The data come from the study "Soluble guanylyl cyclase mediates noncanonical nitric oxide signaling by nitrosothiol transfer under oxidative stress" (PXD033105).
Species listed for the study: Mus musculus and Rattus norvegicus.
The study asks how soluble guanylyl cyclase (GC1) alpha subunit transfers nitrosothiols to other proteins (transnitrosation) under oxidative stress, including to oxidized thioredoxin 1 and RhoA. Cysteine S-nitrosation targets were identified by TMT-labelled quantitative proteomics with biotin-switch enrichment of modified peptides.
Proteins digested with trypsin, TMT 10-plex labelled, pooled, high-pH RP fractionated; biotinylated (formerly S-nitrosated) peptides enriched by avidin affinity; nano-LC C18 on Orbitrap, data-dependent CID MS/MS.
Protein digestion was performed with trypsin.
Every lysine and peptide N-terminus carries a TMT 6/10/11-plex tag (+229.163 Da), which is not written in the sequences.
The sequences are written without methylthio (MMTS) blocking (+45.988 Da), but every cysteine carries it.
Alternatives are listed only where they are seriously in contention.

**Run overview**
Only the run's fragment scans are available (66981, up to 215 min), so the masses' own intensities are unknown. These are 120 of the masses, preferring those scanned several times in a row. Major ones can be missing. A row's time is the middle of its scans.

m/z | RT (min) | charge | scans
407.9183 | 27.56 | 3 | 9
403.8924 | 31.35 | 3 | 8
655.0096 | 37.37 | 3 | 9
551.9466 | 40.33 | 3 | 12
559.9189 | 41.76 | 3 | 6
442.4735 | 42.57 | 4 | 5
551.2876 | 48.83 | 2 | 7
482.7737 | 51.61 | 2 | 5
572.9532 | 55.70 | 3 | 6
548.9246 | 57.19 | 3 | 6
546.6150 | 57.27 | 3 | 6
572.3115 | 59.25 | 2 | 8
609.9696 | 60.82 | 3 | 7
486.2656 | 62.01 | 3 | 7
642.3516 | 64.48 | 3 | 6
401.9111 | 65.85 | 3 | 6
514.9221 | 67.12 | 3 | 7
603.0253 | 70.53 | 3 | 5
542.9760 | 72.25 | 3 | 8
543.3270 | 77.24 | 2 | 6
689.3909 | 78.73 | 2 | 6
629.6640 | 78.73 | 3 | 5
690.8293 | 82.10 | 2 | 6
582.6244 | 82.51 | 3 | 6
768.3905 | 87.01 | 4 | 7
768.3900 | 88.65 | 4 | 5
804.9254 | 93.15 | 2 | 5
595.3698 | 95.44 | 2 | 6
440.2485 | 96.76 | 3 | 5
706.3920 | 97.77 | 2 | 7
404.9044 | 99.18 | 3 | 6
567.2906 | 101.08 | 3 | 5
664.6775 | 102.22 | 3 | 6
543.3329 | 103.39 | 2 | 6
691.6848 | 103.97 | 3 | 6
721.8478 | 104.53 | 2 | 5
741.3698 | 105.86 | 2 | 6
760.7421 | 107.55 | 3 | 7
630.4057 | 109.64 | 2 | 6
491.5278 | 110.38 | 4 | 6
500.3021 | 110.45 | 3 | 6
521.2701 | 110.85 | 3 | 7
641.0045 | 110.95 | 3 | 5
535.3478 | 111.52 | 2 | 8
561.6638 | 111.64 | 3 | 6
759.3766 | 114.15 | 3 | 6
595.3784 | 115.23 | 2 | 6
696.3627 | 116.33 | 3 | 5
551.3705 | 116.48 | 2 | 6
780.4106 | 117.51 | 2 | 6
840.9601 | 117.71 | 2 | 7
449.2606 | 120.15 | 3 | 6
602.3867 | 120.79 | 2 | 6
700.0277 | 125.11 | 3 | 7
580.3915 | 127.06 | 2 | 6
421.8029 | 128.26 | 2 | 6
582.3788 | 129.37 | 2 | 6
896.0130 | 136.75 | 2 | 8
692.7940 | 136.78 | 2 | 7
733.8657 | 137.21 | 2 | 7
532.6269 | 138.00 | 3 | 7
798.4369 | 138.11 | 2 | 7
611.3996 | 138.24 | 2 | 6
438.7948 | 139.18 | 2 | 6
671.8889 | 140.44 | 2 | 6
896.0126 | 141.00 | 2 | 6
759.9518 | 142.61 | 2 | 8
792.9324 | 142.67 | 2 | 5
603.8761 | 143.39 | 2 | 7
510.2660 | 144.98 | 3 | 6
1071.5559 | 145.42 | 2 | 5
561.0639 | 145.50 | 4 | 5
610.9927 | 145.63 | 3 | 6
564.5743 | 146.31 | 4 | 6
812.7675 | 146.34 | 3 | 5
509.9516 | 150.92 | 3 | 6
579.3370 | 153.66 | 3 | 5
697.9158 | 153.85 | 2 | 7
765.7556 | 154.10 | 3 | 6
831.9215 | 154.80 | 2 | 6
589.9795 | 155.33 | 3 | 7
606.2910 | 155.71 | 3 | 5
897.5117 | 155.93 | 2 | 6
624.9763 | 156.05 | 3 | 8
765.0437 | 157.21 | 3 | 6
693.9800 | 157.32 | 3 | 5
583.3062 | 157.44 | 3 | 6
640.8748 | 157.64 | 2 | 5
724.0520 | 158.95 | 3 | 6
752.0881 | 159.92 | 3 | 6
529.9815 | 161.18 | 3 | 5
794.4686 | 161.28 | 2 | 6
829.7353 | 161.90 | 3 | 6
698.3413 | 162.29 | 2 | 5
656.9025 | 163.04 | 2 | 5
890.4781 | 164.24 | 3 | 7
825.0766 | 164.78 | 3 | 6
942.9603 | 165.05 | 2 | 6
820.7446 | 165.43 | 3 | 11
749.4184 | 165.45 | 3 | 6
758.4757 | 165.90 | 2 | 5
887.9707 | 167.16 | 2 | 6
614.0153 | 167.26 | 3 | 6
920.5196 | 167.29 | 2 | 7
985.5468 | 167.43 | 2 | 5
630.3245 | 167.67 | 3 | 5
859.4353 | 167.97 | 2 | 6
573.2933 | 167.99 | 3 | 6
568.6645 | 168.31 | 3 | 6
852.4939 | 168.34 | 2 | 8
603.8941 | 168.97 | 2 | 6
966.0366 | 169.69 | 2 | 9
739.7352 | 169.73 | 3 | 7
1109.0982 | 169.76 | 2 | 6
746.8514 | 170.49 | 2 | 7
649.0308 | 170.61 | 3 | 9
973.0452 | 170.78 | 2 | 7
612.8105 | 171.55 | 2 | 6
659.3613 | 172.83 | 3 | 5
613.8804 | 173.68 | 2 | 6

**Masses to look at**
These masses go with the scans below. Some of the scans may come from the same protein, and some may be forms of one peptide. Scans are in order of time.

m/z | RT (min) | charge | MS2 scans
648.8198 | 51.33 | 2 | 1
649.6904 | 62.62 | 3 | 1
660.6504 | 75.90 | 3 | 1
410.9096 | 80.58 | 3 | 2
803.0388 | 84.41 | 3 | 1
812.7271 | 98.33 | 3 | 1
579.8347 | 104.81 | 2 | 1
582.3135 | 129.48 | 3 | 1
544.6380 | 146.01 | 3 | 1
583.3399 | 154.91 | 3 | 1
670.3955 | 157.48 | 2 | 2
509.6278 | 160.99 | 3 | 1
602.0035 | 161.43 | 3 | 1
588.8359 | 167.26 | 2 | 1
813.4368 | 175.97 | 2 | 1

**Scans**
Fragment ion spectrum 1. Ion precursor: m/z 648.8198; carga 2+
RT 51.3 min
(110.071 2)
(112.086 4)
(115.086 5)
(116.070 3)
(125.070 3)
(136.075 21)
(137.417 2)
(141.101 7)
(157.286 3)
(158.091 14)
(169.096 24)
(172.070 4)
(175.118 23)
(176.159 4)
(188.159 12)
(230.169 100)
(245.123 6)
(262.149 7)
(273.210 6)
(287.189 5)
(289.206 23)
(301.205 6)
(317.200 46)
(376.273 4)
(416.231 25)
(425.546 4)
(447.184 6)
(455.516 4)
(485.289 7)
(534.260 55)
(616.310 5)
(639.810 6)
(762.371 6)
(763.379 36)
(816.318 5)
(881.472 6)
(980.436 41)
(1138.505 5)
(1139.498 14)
ID: SPAYDGNTSR (99%)
Source protein: Connector enhancer of kinase suppressor of ras 3 (Cnksr3, Q5SGD7, Rattus norvegicus)
Assignments: 112.086 (imm(R-17)), 136.075 (imm(Y)), 141.101 (int PA-28), 158.091 (y1-17), 169.096 (int PA), 172.070 (int GN), 175.118 (y1), 230.169 (whole tag), 245.123 (y2-17), 262.149 (y2), 289.206 (a1), 317.200 (b1), 447.184 (int PAYD), 485.289 (b3), 534.260 (y5), 639.810 (prec-18^2), 763.379 (b5), 980.436 (y9)

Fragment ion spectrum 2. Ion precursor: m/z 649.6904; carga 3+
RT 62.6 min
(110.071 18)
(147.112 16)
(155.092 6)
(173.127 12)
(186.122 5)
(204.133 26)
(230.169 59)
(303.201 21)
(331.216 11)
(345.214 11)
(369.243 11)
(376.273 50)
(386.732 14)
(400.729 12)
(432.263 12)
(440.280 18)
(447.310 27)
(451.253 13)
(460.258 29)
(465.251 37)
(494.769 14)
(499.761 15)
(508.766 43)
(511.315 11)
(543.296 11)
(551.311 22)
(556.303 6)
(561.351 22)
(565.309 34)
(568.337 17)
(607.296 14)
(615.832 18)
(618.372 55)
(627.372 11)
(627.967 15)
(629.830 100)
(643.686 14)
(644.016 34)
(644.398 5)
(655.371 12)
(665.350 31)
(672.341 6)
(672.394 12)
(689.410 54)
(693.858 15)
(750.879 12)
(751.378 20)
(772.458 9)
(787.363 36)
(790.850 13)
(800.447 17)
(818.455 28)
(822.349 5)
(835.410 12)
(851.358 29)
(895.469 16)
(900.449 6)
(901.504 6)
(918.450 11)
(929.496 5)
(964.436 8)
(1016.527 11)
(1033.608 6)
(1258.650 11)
ID: RAAGSQESLEAGNAK (99%)
Source protein: Sister chromatid cohesion protein PDS5 homolog A (Pds5a, A4L9P7, Rattus norvegicus)
Assignments: 230.169 (whole tag), 376.273 (y1), 400.729 (b6^2), 440.280 (b2-17), 447.310 (y2), 465.251 (b7^2), 499.761 (b8-18^2), 508.766 (b8^2), 511.315 (b3-17), 556.303 (b9-18^2), 561.351 (y3), 565.309 (b9^2), 568.337 (b4-17), 618.372 (y4), 629.830 (b10^2), 643.686 (prec-18^3), 644.016 (prec-17^3), 644.398 (a5), 655.371 (b5-17), 665.350 (b11^2), 672.394 (b5), 689.410 (y5), 693.858 (b12^2), 750.879 (b13^2), 751.378 (b13^2 13C), 772.458 (a6), 800.447 (b6), 818.455 (y6), 901.504 (a7), 929.496 (b7), 1016.527 (b8), 1258.650 (b10)

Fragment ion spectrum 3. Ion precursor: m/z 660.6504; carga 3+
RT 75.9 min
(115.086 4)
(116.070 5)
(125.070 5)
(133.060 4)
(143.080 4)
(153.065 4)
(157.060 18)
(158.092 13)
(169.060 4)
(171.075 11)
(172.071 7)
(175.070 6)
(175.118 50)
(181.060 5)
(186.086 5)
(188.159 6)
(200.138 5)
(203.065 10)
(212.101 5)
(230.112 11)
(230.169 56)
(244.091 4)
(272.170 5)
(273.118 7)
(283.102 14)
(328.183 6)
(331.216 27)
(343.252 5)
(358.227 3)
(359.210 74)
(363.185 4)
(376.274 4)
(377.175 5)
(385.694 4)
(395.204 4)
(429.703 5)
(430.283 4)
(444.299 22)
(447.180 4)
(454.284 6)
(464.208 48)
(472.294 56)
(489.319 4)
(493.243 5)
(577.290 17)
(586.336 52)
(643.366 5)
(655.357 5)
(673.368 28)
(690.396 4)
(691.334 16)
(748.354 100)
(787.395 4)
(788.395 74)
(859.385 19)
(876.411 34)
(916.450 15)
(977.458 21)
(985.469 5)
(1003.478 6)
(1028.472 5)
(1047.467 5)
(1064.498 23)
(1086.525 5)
ID: EINSDQSTQGNISSDR (99%)
Source protein: Sister chromatid cohesion protein PDS5 homolog A (Pds5a, A4L9P7, Rattus norvegicus)
Assignments: 157.060 (int SS-18), 158.092 (y1-17), 172.071 (int GN), 175.070 (int SS), 175.118 (y1), 186.086 (int QG), 203.065 (int SD), 212.101 (int TQ-18), 230.112 (int TQ), 230.169 (whole tag), 244.091 (int DQ), 273.118 (y2-17), 331.216 (a1), 359.210 (b1), 377.175 (y3), 429.703 (y8-18^2), 444.299 (a2), 447.180 (y4-17), 454.284 (b2-18), 464.208 (y4), 472.294 (b2), 577.290 (y5), 586.336 (b3), 655.357 (b4-18), 673.368 (b4), 691.334 (y6), 748.354 (y7), 788.395 (b5), 859.385 (y8-17), 876.411 (y8), 916.450 (b6), 977.458 (y9), 985.469 (b7-18), 1003.478 (b7), 1047.467 (y10-17), 1064.498 (y10), 1086.525 (b8-18)

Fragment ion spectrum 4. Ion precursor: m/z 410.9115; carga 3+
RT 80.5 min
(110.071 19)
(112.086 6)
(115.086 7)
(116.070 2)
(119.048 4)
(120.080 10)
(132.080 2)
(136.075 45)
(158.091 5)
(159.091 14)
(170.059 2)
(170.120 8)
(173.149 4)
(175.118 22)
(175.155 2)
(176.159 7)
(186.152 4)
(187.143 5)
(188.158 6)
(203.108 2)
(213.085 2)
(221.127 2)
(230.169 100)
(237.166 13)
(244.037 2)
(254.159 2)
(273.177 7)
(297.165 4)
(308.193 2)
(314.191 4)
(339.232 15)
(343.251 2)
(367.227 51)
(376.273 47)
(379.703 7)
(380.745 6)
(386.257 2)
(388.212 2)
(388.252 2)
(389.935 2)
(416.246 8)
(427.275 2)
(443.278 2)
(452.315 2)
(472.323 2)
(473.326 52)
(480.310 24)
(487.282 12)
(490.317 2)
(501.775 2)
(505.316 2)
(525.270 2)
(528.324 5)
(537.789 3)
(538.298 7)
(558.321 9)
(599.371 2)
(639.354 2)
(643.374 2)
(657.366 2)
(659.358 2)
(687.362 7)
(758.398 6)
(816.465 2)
ID: WAAQTIRR (75%); else AQMPTPK (15%)
More than one peptide fits the precursor and some of the fragments.
Assignments for the leading candidate: 112.086 (imm(R-17)), 158.091 (y1-17), 159.091 (imm(W)), 175.118 (y1), 230.169 (whole tag), 273.177 (y4^2), 314.191 (y2-17), 388.252 (a1), 416.246 (b1), 427.275 (y3-17), 487.282 (b2), 528.324 (y4-17), 558.321 (b3)

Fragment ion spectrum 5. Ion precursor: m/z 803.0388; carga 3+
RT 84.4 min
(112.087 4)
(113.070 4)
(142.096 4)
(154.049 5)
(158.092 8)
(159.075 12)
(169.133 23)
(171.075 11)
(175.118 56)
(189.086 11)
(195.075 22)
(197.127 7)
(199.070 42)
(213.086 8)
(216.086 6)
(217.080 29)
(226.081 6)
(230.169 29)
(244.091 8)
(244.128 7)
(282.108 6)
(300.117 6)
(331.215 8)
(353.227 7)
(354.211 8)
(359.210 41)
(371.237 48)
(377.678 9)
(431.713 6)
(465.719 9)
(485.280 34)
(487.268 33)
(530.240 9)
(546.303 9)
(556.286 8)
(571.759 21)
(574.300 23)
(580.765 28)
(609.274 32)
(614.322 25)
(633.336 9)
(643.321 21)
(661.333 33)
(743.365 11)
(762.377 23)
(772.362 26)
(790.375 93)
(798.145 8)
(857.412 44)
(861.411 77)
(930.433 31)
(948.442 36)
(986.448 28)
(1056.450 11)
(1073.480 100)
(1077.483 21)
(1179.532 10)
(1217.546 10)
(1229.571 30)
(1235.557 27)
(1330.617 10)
ID: EQSSEASETGVSENEENPVR (99%)
Source protein: Sister chromatid cohesion protein PDS5 homolog A (Pds5a, A4L9P7, Rattus norvegicus)
Assignments: 112.087 (imm(R-17)), 158.092 (y1-17), 159.075 (int AS), 169.133 (int PV-28), 175.118 (y1), 189.086 (int SE-28), 197.127 (int PV), 199.070 (int SE-18), 217.080 (int SE), 226.081 (int EN-18), 230.169 (whole tag), 244.091 (int EN), 244.128 (int GVS), 331.215 (a1), 353.227 (y3-18), 354.211 (y3-17), 359.210 (b1), 371.237 (y3), 485.280 (y4), 487.268 (b2), 546.303 (a3), 556.286 (b3-18), 574.300 (b3), 614.322 (y5), 633.336 (a4), 643.321 (b4-18), 661.333 (b4), 743.365 (y6), 762.377 (a5), 772.362 (b5-18), 790.375 (b5), 857.412 (y7), 861.411 (b6), 930.433 (b7-18), 948.442 (b7), 986.448 (y8), 1056.450 (y9-17), 1073.480 (y9), 1077.483 (b8), 1217.546 (b10-18), 1229.571 (y11), 1235.557 (b10), 1330.617 (y12)

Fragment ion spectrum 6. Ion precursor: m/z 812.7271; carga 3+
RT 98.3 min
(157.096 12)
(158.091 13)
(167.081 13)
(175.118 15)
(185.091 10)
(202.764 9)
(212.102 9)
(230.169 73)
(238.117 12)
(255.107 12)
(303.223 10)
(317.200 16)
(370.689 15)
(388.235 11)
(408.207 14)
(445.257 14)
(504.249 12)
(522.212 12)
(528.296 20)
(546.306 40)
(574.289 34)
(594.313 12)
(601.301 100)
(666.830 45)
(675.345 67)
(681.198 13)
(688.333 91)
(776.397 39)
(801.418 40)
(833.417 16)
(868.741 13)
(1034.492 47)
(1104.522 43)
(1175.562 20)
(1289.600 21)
ID: SAGTETGSNINASSELSPSAGNR (99%)
Source protein: Sister chromatid cohesion protein PDS5 homolog A (Pds5a, A4L9P7, Rattus norvegicus)
Assignments: 157.096 (int SP-28), 158.091 (y1-17), 167.081 (int SP-18), 175.118 (y1), 185.091 (int SP), 230.169 (whole tag), 317.200 (b1), 388.235 (b2), 445.257 (b3), 504.249 (y5), 528.296 (b4-18), 546.306 (b4), 601.301 (y6), 675.345 (b5), 688.333 (y7), 776.397 (b6), 801.418 (y8), 833.417 (b7), 1034.492 (b9), 1104.522 (y11), 1175.562 (y12), 1289.600 (y13)

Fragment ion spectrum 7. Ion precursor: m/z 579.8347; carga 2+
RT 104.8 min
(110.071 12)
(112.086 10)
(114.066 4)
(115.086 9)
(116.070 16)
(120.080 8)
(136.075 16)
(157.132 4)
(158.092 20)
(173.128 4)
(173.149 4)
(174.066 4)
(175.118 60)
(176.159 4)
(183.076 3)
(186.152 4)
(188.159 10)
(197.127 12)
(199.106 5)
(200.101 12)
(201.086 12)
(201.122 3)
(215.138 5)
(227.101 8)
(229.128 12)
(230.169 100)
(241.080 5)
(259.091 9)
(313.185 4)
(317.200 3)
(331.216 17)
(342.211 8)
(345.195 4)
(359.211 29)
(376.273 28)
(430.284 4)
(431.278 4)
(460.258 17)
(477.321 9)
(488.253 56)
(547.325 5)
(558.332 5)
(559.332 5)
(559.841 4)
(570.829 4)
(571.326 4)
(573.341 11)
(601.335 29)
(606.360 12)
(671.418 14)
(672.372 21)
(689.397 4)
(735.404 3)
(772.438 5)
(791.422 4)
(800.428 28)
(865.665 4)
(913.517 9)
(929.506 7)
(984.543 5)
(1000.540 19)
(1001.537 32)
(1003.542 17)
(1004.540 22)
ID: EEIAQLAR (99%)
Source protein: Sigma non-opioid intracellular receptor 1 (Sigmar1, Q9R0C9, Rattus norvegicus)
Assignments: 112.086 (imm(R-17)), 158.092 (y1-17), 175.118 (y1), 200.101 (int AQ), 229.128 (y2-17), 230.169 (whole tag), 313.185 (int IAQ), 331.216 (a1), 342.211 (y3-17), 359.211 (b1), 460.258 (a2), 488.253 (b2), 558.332 (y5), 570.829 (prec-18^2), 571.326 (prec-17^2), 573.341 (a3), 601.335 (b3), 671.418 (y6), 672.372 (b4), 772.438 (a5), 800.428 (b5), 913.517 (b6), 984.543 (b7)

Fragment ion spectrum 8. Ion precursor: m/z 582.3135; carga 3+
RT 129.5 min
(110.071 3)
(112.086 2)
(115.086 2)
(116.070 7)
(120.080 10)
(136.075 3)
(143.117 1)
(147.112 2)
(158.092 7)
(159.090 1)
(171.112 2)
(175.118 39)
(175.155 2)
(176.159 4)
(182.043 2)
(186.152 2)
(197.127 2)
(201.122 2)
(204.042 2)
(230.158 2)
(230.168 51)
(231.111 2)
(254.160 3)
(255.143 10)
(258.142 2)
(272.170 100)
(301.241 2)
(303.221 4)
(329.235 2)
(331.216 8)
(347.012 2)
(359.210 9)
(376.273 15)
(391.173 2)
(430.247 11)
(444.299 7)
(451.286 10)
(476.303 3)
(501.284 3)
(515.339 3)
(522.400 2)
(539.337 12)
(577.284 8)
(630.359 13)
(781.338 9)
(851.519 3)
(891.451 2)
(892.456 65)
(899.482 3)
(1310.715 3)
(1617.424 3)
ID: EAM[+15.9949]M[+15.9949]GLAQLYK (50%); else EAM[+15.9949]M[+15.9949]GLAQIYK (50%)
The I/L forms fit the peaks equally well.
Source protein: Sister chromatid cohesion protein PDS5 homolog A (Pds5a, A4L9P7, Rattus norvegicus) (or a close relative)
Assignments for the leading candidate: 136.075 (imm(Y)), 230.168 (whole tag), 331.216 (a1), 359.210 (b1), 376.273 (y1), 430.247 (b2), 539.337 (y2), 577.284 (b3), 781.338 (b5), 851.519 (y5)

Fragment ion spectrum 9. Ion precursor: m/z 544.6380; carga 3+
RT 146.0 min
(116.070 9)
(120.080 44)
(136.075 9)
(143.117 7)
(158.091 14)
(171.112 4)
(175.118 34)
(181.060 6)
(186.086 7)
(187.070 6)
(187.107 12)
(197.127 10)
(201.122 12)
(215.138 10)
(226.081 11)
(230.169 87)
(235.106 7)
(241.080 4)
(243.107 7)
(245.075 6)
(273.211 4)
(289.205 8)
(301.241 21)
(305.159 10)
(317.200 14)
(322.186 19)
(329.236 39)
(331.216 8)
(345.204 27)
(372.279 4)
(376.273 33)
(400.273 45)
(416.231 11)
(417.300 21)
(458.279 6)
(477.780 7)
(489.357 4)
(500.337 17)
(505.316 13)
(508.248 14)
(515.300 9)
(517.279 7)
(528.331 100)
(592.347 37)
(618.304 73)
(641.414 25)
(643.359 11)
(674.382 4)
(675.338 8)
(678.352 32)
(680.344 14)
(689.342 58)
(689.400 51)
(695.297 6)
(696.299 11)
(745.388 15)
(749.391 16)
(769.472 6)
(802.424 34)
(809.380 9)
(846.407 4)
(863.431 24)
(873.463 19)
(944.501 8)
ID: VAQIQNAGLGEFR (99%)
Source protein: RAB43, member RAS oncogene family (Isy1, A0A8I5ZL45, Rattus norvegicus)
Assignments: 120.080 (imm(F)), 158.091 (y1-17), 175.118 (y1), 230.169 (whole tag), 243.107 (int NAG), 301.241 (a1), 305.159 (y2-17), 322.186 (y2), 329.236 (b1), 372.279 (a2), 400.273 (b2), 500.337 (a3), 508.248 (y4), 528.331 (b3), 641.414 (b4), 678.352 (y6), 749.391 (y7), 769.472 (b5), 846.407 (y8-17), 863.431 (y8)

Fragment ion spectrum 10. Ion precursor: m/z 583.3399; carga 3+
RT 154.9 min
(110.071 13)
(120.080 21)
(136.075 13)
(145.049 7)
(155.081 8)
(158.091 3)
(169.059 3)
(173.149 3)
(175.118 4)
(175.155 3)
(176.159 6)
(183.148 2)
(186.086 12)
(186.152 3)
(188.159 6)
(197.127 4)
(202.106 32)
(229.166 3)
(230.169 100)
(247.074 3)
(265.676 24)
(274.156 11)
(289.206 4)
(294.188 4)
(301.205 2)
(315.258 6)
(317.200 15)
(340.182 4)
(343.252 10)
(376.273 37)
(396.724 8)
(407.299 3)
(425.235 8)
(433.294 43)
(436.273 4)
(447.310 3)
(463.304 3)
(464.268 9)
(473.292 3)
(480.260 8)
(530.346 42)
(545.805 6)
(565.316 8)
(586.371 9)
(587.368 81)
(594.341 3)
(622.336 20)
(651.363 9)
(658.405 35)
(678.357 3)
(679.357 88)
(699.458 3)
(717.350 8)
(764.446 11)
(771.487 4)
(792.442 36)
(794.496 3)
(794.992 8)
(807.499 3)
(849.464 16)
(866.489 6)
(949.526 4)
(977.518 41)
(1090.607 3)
ID: SFTGGLGQLAGPGK (99%)
Source protein: TSC22 domain family protein 4 (Tsc22d4, Q3B8N7, Rattus norvegicus)
Assignments: 120.080 (imm(F)), 155.081 (int GP), 158.091 (int GQ-28), 186.086 (int GQ), 230.169 (whole tag), 265.676 (y3^2), 289.206 (a1), 294.188 (y4^2), 317.200 (b1), 376.273 (y1), 433.294 (y2), 436.273 (a2), 464.268 (b2), 530.346 (y3), 565.316 (b3), 587.368 (y4), 594.341 (a4), 622.336 (b4), 651.363 (a5), 658.405 (y5), 679.357 (b5), 764.446 (a6), 771.487 (y6), 792.442 (b6), 849.464 (b7), 949.526 (a8), 977.518 (b8), 1090.607 (b9)

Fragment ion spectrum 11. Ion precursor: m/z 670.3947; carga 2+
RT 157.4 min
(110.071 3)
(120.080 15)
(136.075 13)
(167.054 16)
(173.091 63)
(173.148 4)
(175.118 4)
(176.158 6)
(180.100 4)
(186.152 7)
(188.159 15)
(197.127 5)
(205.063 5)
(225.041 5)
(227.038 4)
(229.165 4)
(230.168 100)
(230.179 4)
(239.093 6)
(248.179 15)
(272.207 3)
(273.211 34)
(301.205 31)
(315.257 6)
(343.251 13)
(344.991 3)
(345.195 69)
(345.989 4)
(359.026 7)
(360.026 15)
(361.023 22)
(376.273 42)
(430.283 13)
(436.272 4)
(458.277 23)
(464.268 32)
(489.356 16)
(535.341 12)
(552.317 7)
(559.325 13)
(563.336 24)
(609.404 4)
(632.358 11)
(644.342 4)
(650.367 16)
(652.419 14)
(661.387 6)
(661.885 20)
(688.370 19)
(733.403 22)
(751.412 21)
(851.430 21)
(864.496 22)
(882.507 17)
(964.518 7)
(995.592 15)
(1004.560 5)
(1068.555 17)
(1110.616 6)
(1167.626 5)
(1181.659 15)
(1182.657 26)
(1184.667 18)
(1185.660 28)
ID: DLTEYLK (99%)
Source protein: Sister chromatid cohesion protein PDS5 homolog A (Pds5a, A4L9P7, Rattus norvegicus) (or a close relative)
Assignments: 136.075 (imm(Y)), 230.168 (whole tag), 345.195 (b1), 376.273 (y1), 430.283 (a2), 458.277 (b2), 489.356 (y2), 559.325 (b3), 652.419 (y3), 661.387 (prec-18^2), 661.885 (prec-17^2), 688.370 (b4), 851.430 (b5), 864.496 (y5-18), 882.507 (y5), 964.518 (b6), 995.592 (y6)

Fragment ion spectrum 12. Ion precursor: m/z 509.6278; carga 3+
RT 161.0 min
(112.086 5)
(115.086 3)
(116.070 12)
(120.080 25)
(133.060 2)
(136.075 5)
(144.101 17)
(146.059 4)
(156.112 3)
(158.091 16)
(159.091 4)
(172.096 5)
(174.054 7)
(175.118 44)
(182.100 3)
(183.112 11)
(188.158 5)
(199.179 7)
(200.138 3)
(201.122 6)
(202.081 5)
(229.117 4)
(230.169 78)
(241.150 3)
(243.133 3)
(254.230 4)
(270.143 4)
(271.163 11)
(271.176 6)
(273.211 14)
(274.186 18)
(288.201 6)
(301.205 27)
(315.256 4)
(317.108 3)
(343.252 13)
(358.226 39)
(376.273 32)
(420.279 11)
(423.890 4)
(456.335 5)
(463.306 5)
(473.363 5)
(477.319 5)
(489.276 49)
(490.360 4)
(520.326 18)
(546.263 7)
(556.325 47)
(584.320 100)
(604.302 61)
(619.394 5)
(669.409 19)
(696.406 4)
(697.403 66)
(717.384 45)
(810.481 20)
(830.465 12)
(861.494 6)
ID: AGPELLLDSNIR (99%)
Source protein: ER membrane protein complex subunit 3 (Emc3, Q5U2V8, Rattus norvegicus)
Assignments: 112.086 (imm(R-17)), 158.091 (y1-17), 175.118 (y1), 201.122 (int LD-28), 202.081 (int SN), 229.117 (int LD), 230.169 (whole tag), 243.133 (int EL), 271.176 (y2-17), 273.211 (a1), 288.201 (y2), 301.205 (b1), 317.108 (int DSN), 358.226 (b2), 489.276 (y4), 556.325 (a4), 584.320 (b4), 604.302 (y5), 669.409 (a5), 697.403 (b5), 717.384 (y6), 810.481 (b6), 830.465 (y7)

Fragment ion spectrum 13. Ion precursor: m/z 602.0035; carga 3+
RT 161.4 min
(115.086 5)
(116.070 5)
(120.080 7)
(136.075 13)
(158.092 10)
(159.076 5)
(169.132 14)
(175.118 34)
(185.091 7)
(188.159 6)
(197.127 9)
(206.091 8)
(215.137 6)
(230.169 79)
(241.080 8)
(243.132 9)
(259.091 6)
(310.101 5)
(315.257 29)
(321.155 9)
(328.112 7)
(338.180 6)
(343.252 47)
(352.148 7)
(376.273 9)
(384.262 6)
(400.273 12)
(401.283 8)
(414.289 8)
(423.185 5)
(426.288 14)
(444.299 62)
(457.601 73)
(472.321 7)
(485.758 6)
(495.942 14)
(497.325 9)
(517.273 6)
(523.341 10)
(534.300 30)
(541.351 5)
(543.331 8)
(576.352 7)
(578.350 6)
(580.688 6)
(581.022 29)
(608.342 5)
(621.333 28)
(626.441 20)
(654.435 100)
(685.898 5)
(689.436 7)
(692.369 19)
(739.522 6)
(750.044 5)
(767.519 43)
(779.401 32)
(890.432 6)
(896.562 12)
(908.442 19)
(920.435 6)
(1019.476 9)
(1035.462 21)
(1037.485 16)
ID: ITPIIEESASPVYR (99%)
Source protein: Connector enhancer of kinase suppressor of ras 3 (Cnksr3, Q5SGD7, Rattus norvegicus)
Assignments: 136.075 (imm(Y)), 158.092 (y1-17), 159.076 (int SA), 169.132 (int PV-28), 175.118 (y1), 185.091 (int SP), 197.127 (int PV), 215.137 (int IE-28), 230.169 (whole tag), 241.080 (int EE-18), 243.132 (int IE), 259.091 (int EE), 315.257 (a1), 321.155 (y2-17), 338.180 (y2), 343.252 (b1), 426.288 (b2-18), 444.299 (b2), 517.273 (y4-17), 523.341 (b3-18), 534.300 (y4), 541.351 (b3), 621.333 (y5), 626.441 (a4), 654.435 (b4), 692.369 (y6), 739.522 (a5), 767.519 (b5), 779.401 (y7), 890.432 (y8-18), 896.562 (b6), 908.442 (y8), 1019.476 (y9-18), 1037.485 (y9)
Likely co-fragmented peptide: IAELCDDPKERDDILR, charge 4, m/z 602.07; its peaks: 401.283 (y3), 414.289 (b2), 543.331 (b3), 920.435 (b6), 1035.462 (b7)

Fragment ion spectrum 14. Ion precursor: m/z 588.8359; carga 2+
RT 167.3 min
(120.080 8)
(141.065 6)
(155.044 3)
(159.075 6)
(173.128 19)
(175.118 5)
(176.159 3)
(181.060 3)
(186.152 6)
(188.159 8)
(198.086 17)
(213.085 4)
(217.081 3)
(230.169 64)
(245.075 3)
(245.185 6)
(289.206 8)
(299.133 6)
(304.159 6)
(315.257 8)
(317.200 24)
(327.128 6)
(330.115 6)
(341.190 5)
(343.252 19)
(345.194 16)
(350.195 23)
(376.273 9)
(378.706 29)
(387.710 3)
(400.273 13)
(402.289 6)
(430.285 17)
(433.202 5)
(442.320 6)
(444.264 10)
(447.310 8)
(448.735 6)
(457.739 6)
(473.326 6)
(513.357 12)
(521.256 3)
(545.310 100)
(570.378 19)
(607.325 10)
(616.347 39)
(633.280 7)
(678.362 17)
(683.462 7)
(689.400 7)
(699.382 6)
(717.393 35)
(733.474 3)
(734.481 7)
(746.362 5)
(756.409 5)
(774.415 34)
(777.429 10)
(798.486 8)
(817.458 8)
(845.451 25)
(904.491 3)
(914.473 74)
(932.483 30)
ID: SLDATGASIL (99%)
Source protein: Glutathione hydrolase 7 (Ggt7, Q99MZ4, Rattus norvegicus)
Assignments: 141.065 (int TG-18), 159.075 (int TG), 230.169 (whole tag), 245.185 (y2), 289.206 (a1), 317.200 (b1), 402.289 (a2), 430.285 (b2), 545.310 (b3), 616.347 (b4), 689.400 (a5), 699.382 (b5-18), 717.393 (b5), 756.409 (b6-18), 774.415 (b6), 817.458 (a7), 845.451 (b7), 904.491 (a8), 914.473 (b8-18), 932.483 (b8)

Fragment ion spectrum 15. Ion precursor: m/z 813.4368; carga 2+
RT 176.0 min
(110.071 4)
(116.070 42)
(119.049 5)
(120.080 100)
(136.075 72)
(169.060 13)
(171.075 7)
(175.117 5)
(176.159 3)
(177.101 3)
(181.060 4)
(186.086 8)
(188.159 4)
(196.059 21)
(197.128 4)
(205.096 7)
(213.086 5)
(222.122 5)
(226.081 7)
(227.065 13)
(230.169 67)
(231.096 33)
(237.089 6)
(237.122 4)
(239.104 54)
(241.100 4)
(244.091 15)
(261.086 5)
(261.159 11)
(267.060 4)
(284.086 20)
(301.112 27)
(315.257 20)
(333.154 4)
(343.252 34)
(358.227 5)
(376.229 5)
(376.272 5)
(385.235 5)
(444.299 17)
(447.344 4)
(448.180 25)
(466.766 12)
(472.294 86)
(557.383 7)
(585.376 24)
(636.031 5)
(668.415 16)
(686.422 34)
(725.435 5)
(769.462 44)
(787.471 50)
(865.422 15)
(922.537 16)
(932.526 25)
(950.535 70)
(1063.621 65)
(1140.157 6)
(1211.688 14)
ID: LELTTYLFGQDP (90%)
Source protein: Sigma non-opioid intracellular receptor 1 (Sigmar1, Q9R0C9, Rattus norvegicus)
Assignments: 116.070 (y1), 120.080 (imm(F)), 136.075 (imm(Y)), 177.101 (int FG-28), 186.086 (int GQ), 205.096 (int FG), 213.086 (y2-18), 230.169 (whole tag), 231.096 (y2), 244.091 (int QD), 261.159 (int LF), 301.112 (int GQD), 315.257 (a1), 333.154 (int FGQ), 343.252 (b1), 444.299 (a2), 448.180 (int FGQD), 472.294 (b2), 557.383 (a3), 585.376 (b3), 668.415 (b4-18), 686.422 (b4), 769.462 (b5-18), 787.471 (b5), 922.537 (a6), 932.526 (b6-18), 950.535 (b6), 1063.621 (b7)

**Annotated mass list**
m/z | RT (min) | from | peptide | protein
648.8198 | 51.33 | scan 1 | SPAYDGNTSR | Cnksr3
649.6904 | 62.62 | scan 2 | RAAGSQESLEAGNAK | Pds5a
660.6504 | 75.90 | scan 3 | EINSDQSTQGNISSDR | Pds5a
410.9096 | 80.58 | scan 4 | WAAQTIRR (uncertain) | -
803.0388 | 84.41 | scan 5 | EQSSEASETGVSENEENPVR | Pds5a
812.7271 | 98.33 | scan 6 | SAGTETGSNINASSELSPSAGNR | Pds5a
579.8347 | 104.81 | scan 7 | EEIAQLAR | Sigmar1
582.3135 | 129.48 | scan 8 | EAM[+15.9949]M[+15.9949]GLAQLYK (I or L uncertain) | Pds5a (or a close relative)
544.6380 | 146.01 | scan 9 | VAQIQNAGLGEFR | Isy1
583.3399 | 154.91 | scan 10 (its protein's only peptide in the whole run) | SFTGGLGQLAGPGK | Tsc22d4 (rests on one peptide)
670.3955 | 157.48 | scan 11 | DLTEYLK | Pds5a (or a close relative)
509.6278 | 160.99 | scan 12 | AGPELLLDSNIR | Emc3
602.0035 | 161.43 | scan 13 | ITPIIEESASPVYR | Cnksr3
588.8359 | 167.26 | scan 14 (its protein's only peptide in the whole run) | SLDATGASIL | Ggt7 (rests on one peptide)
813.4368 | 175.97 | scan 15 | LELTTYLFGQDP | Sigmar1

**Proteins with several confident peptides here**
- Scans 1 and 13: 2 peptides of Connector enhancer of kinase suppressor of ras 3 (Cnksr3, Q5SGD7, Rattus norvegicus). These scans cover residues 105-114 and 470-483 of its 555 residues.
- Scans 2, 3, 5, 6, 8 and 11: 6 peptides of Sister chromatid cohesion protein PDS5 homolog A (Pds5a, A4L9P7, Rattus norvegicus). These scans cover residues 359-365, 416-426, 1158-1180, 1183-1202, 1219-1234 and 1297-1311 of its 1333 residues. 2 of the peptides could also come from a close relative.
- Scans 7 and 15: 2 peptides of Sigma non-opioid intracellular receptor 1 (Sigmar1, Q9R0C9, Rattus norvegicus). These scans cover residues 40-47 and 212-223 of its 223 residues.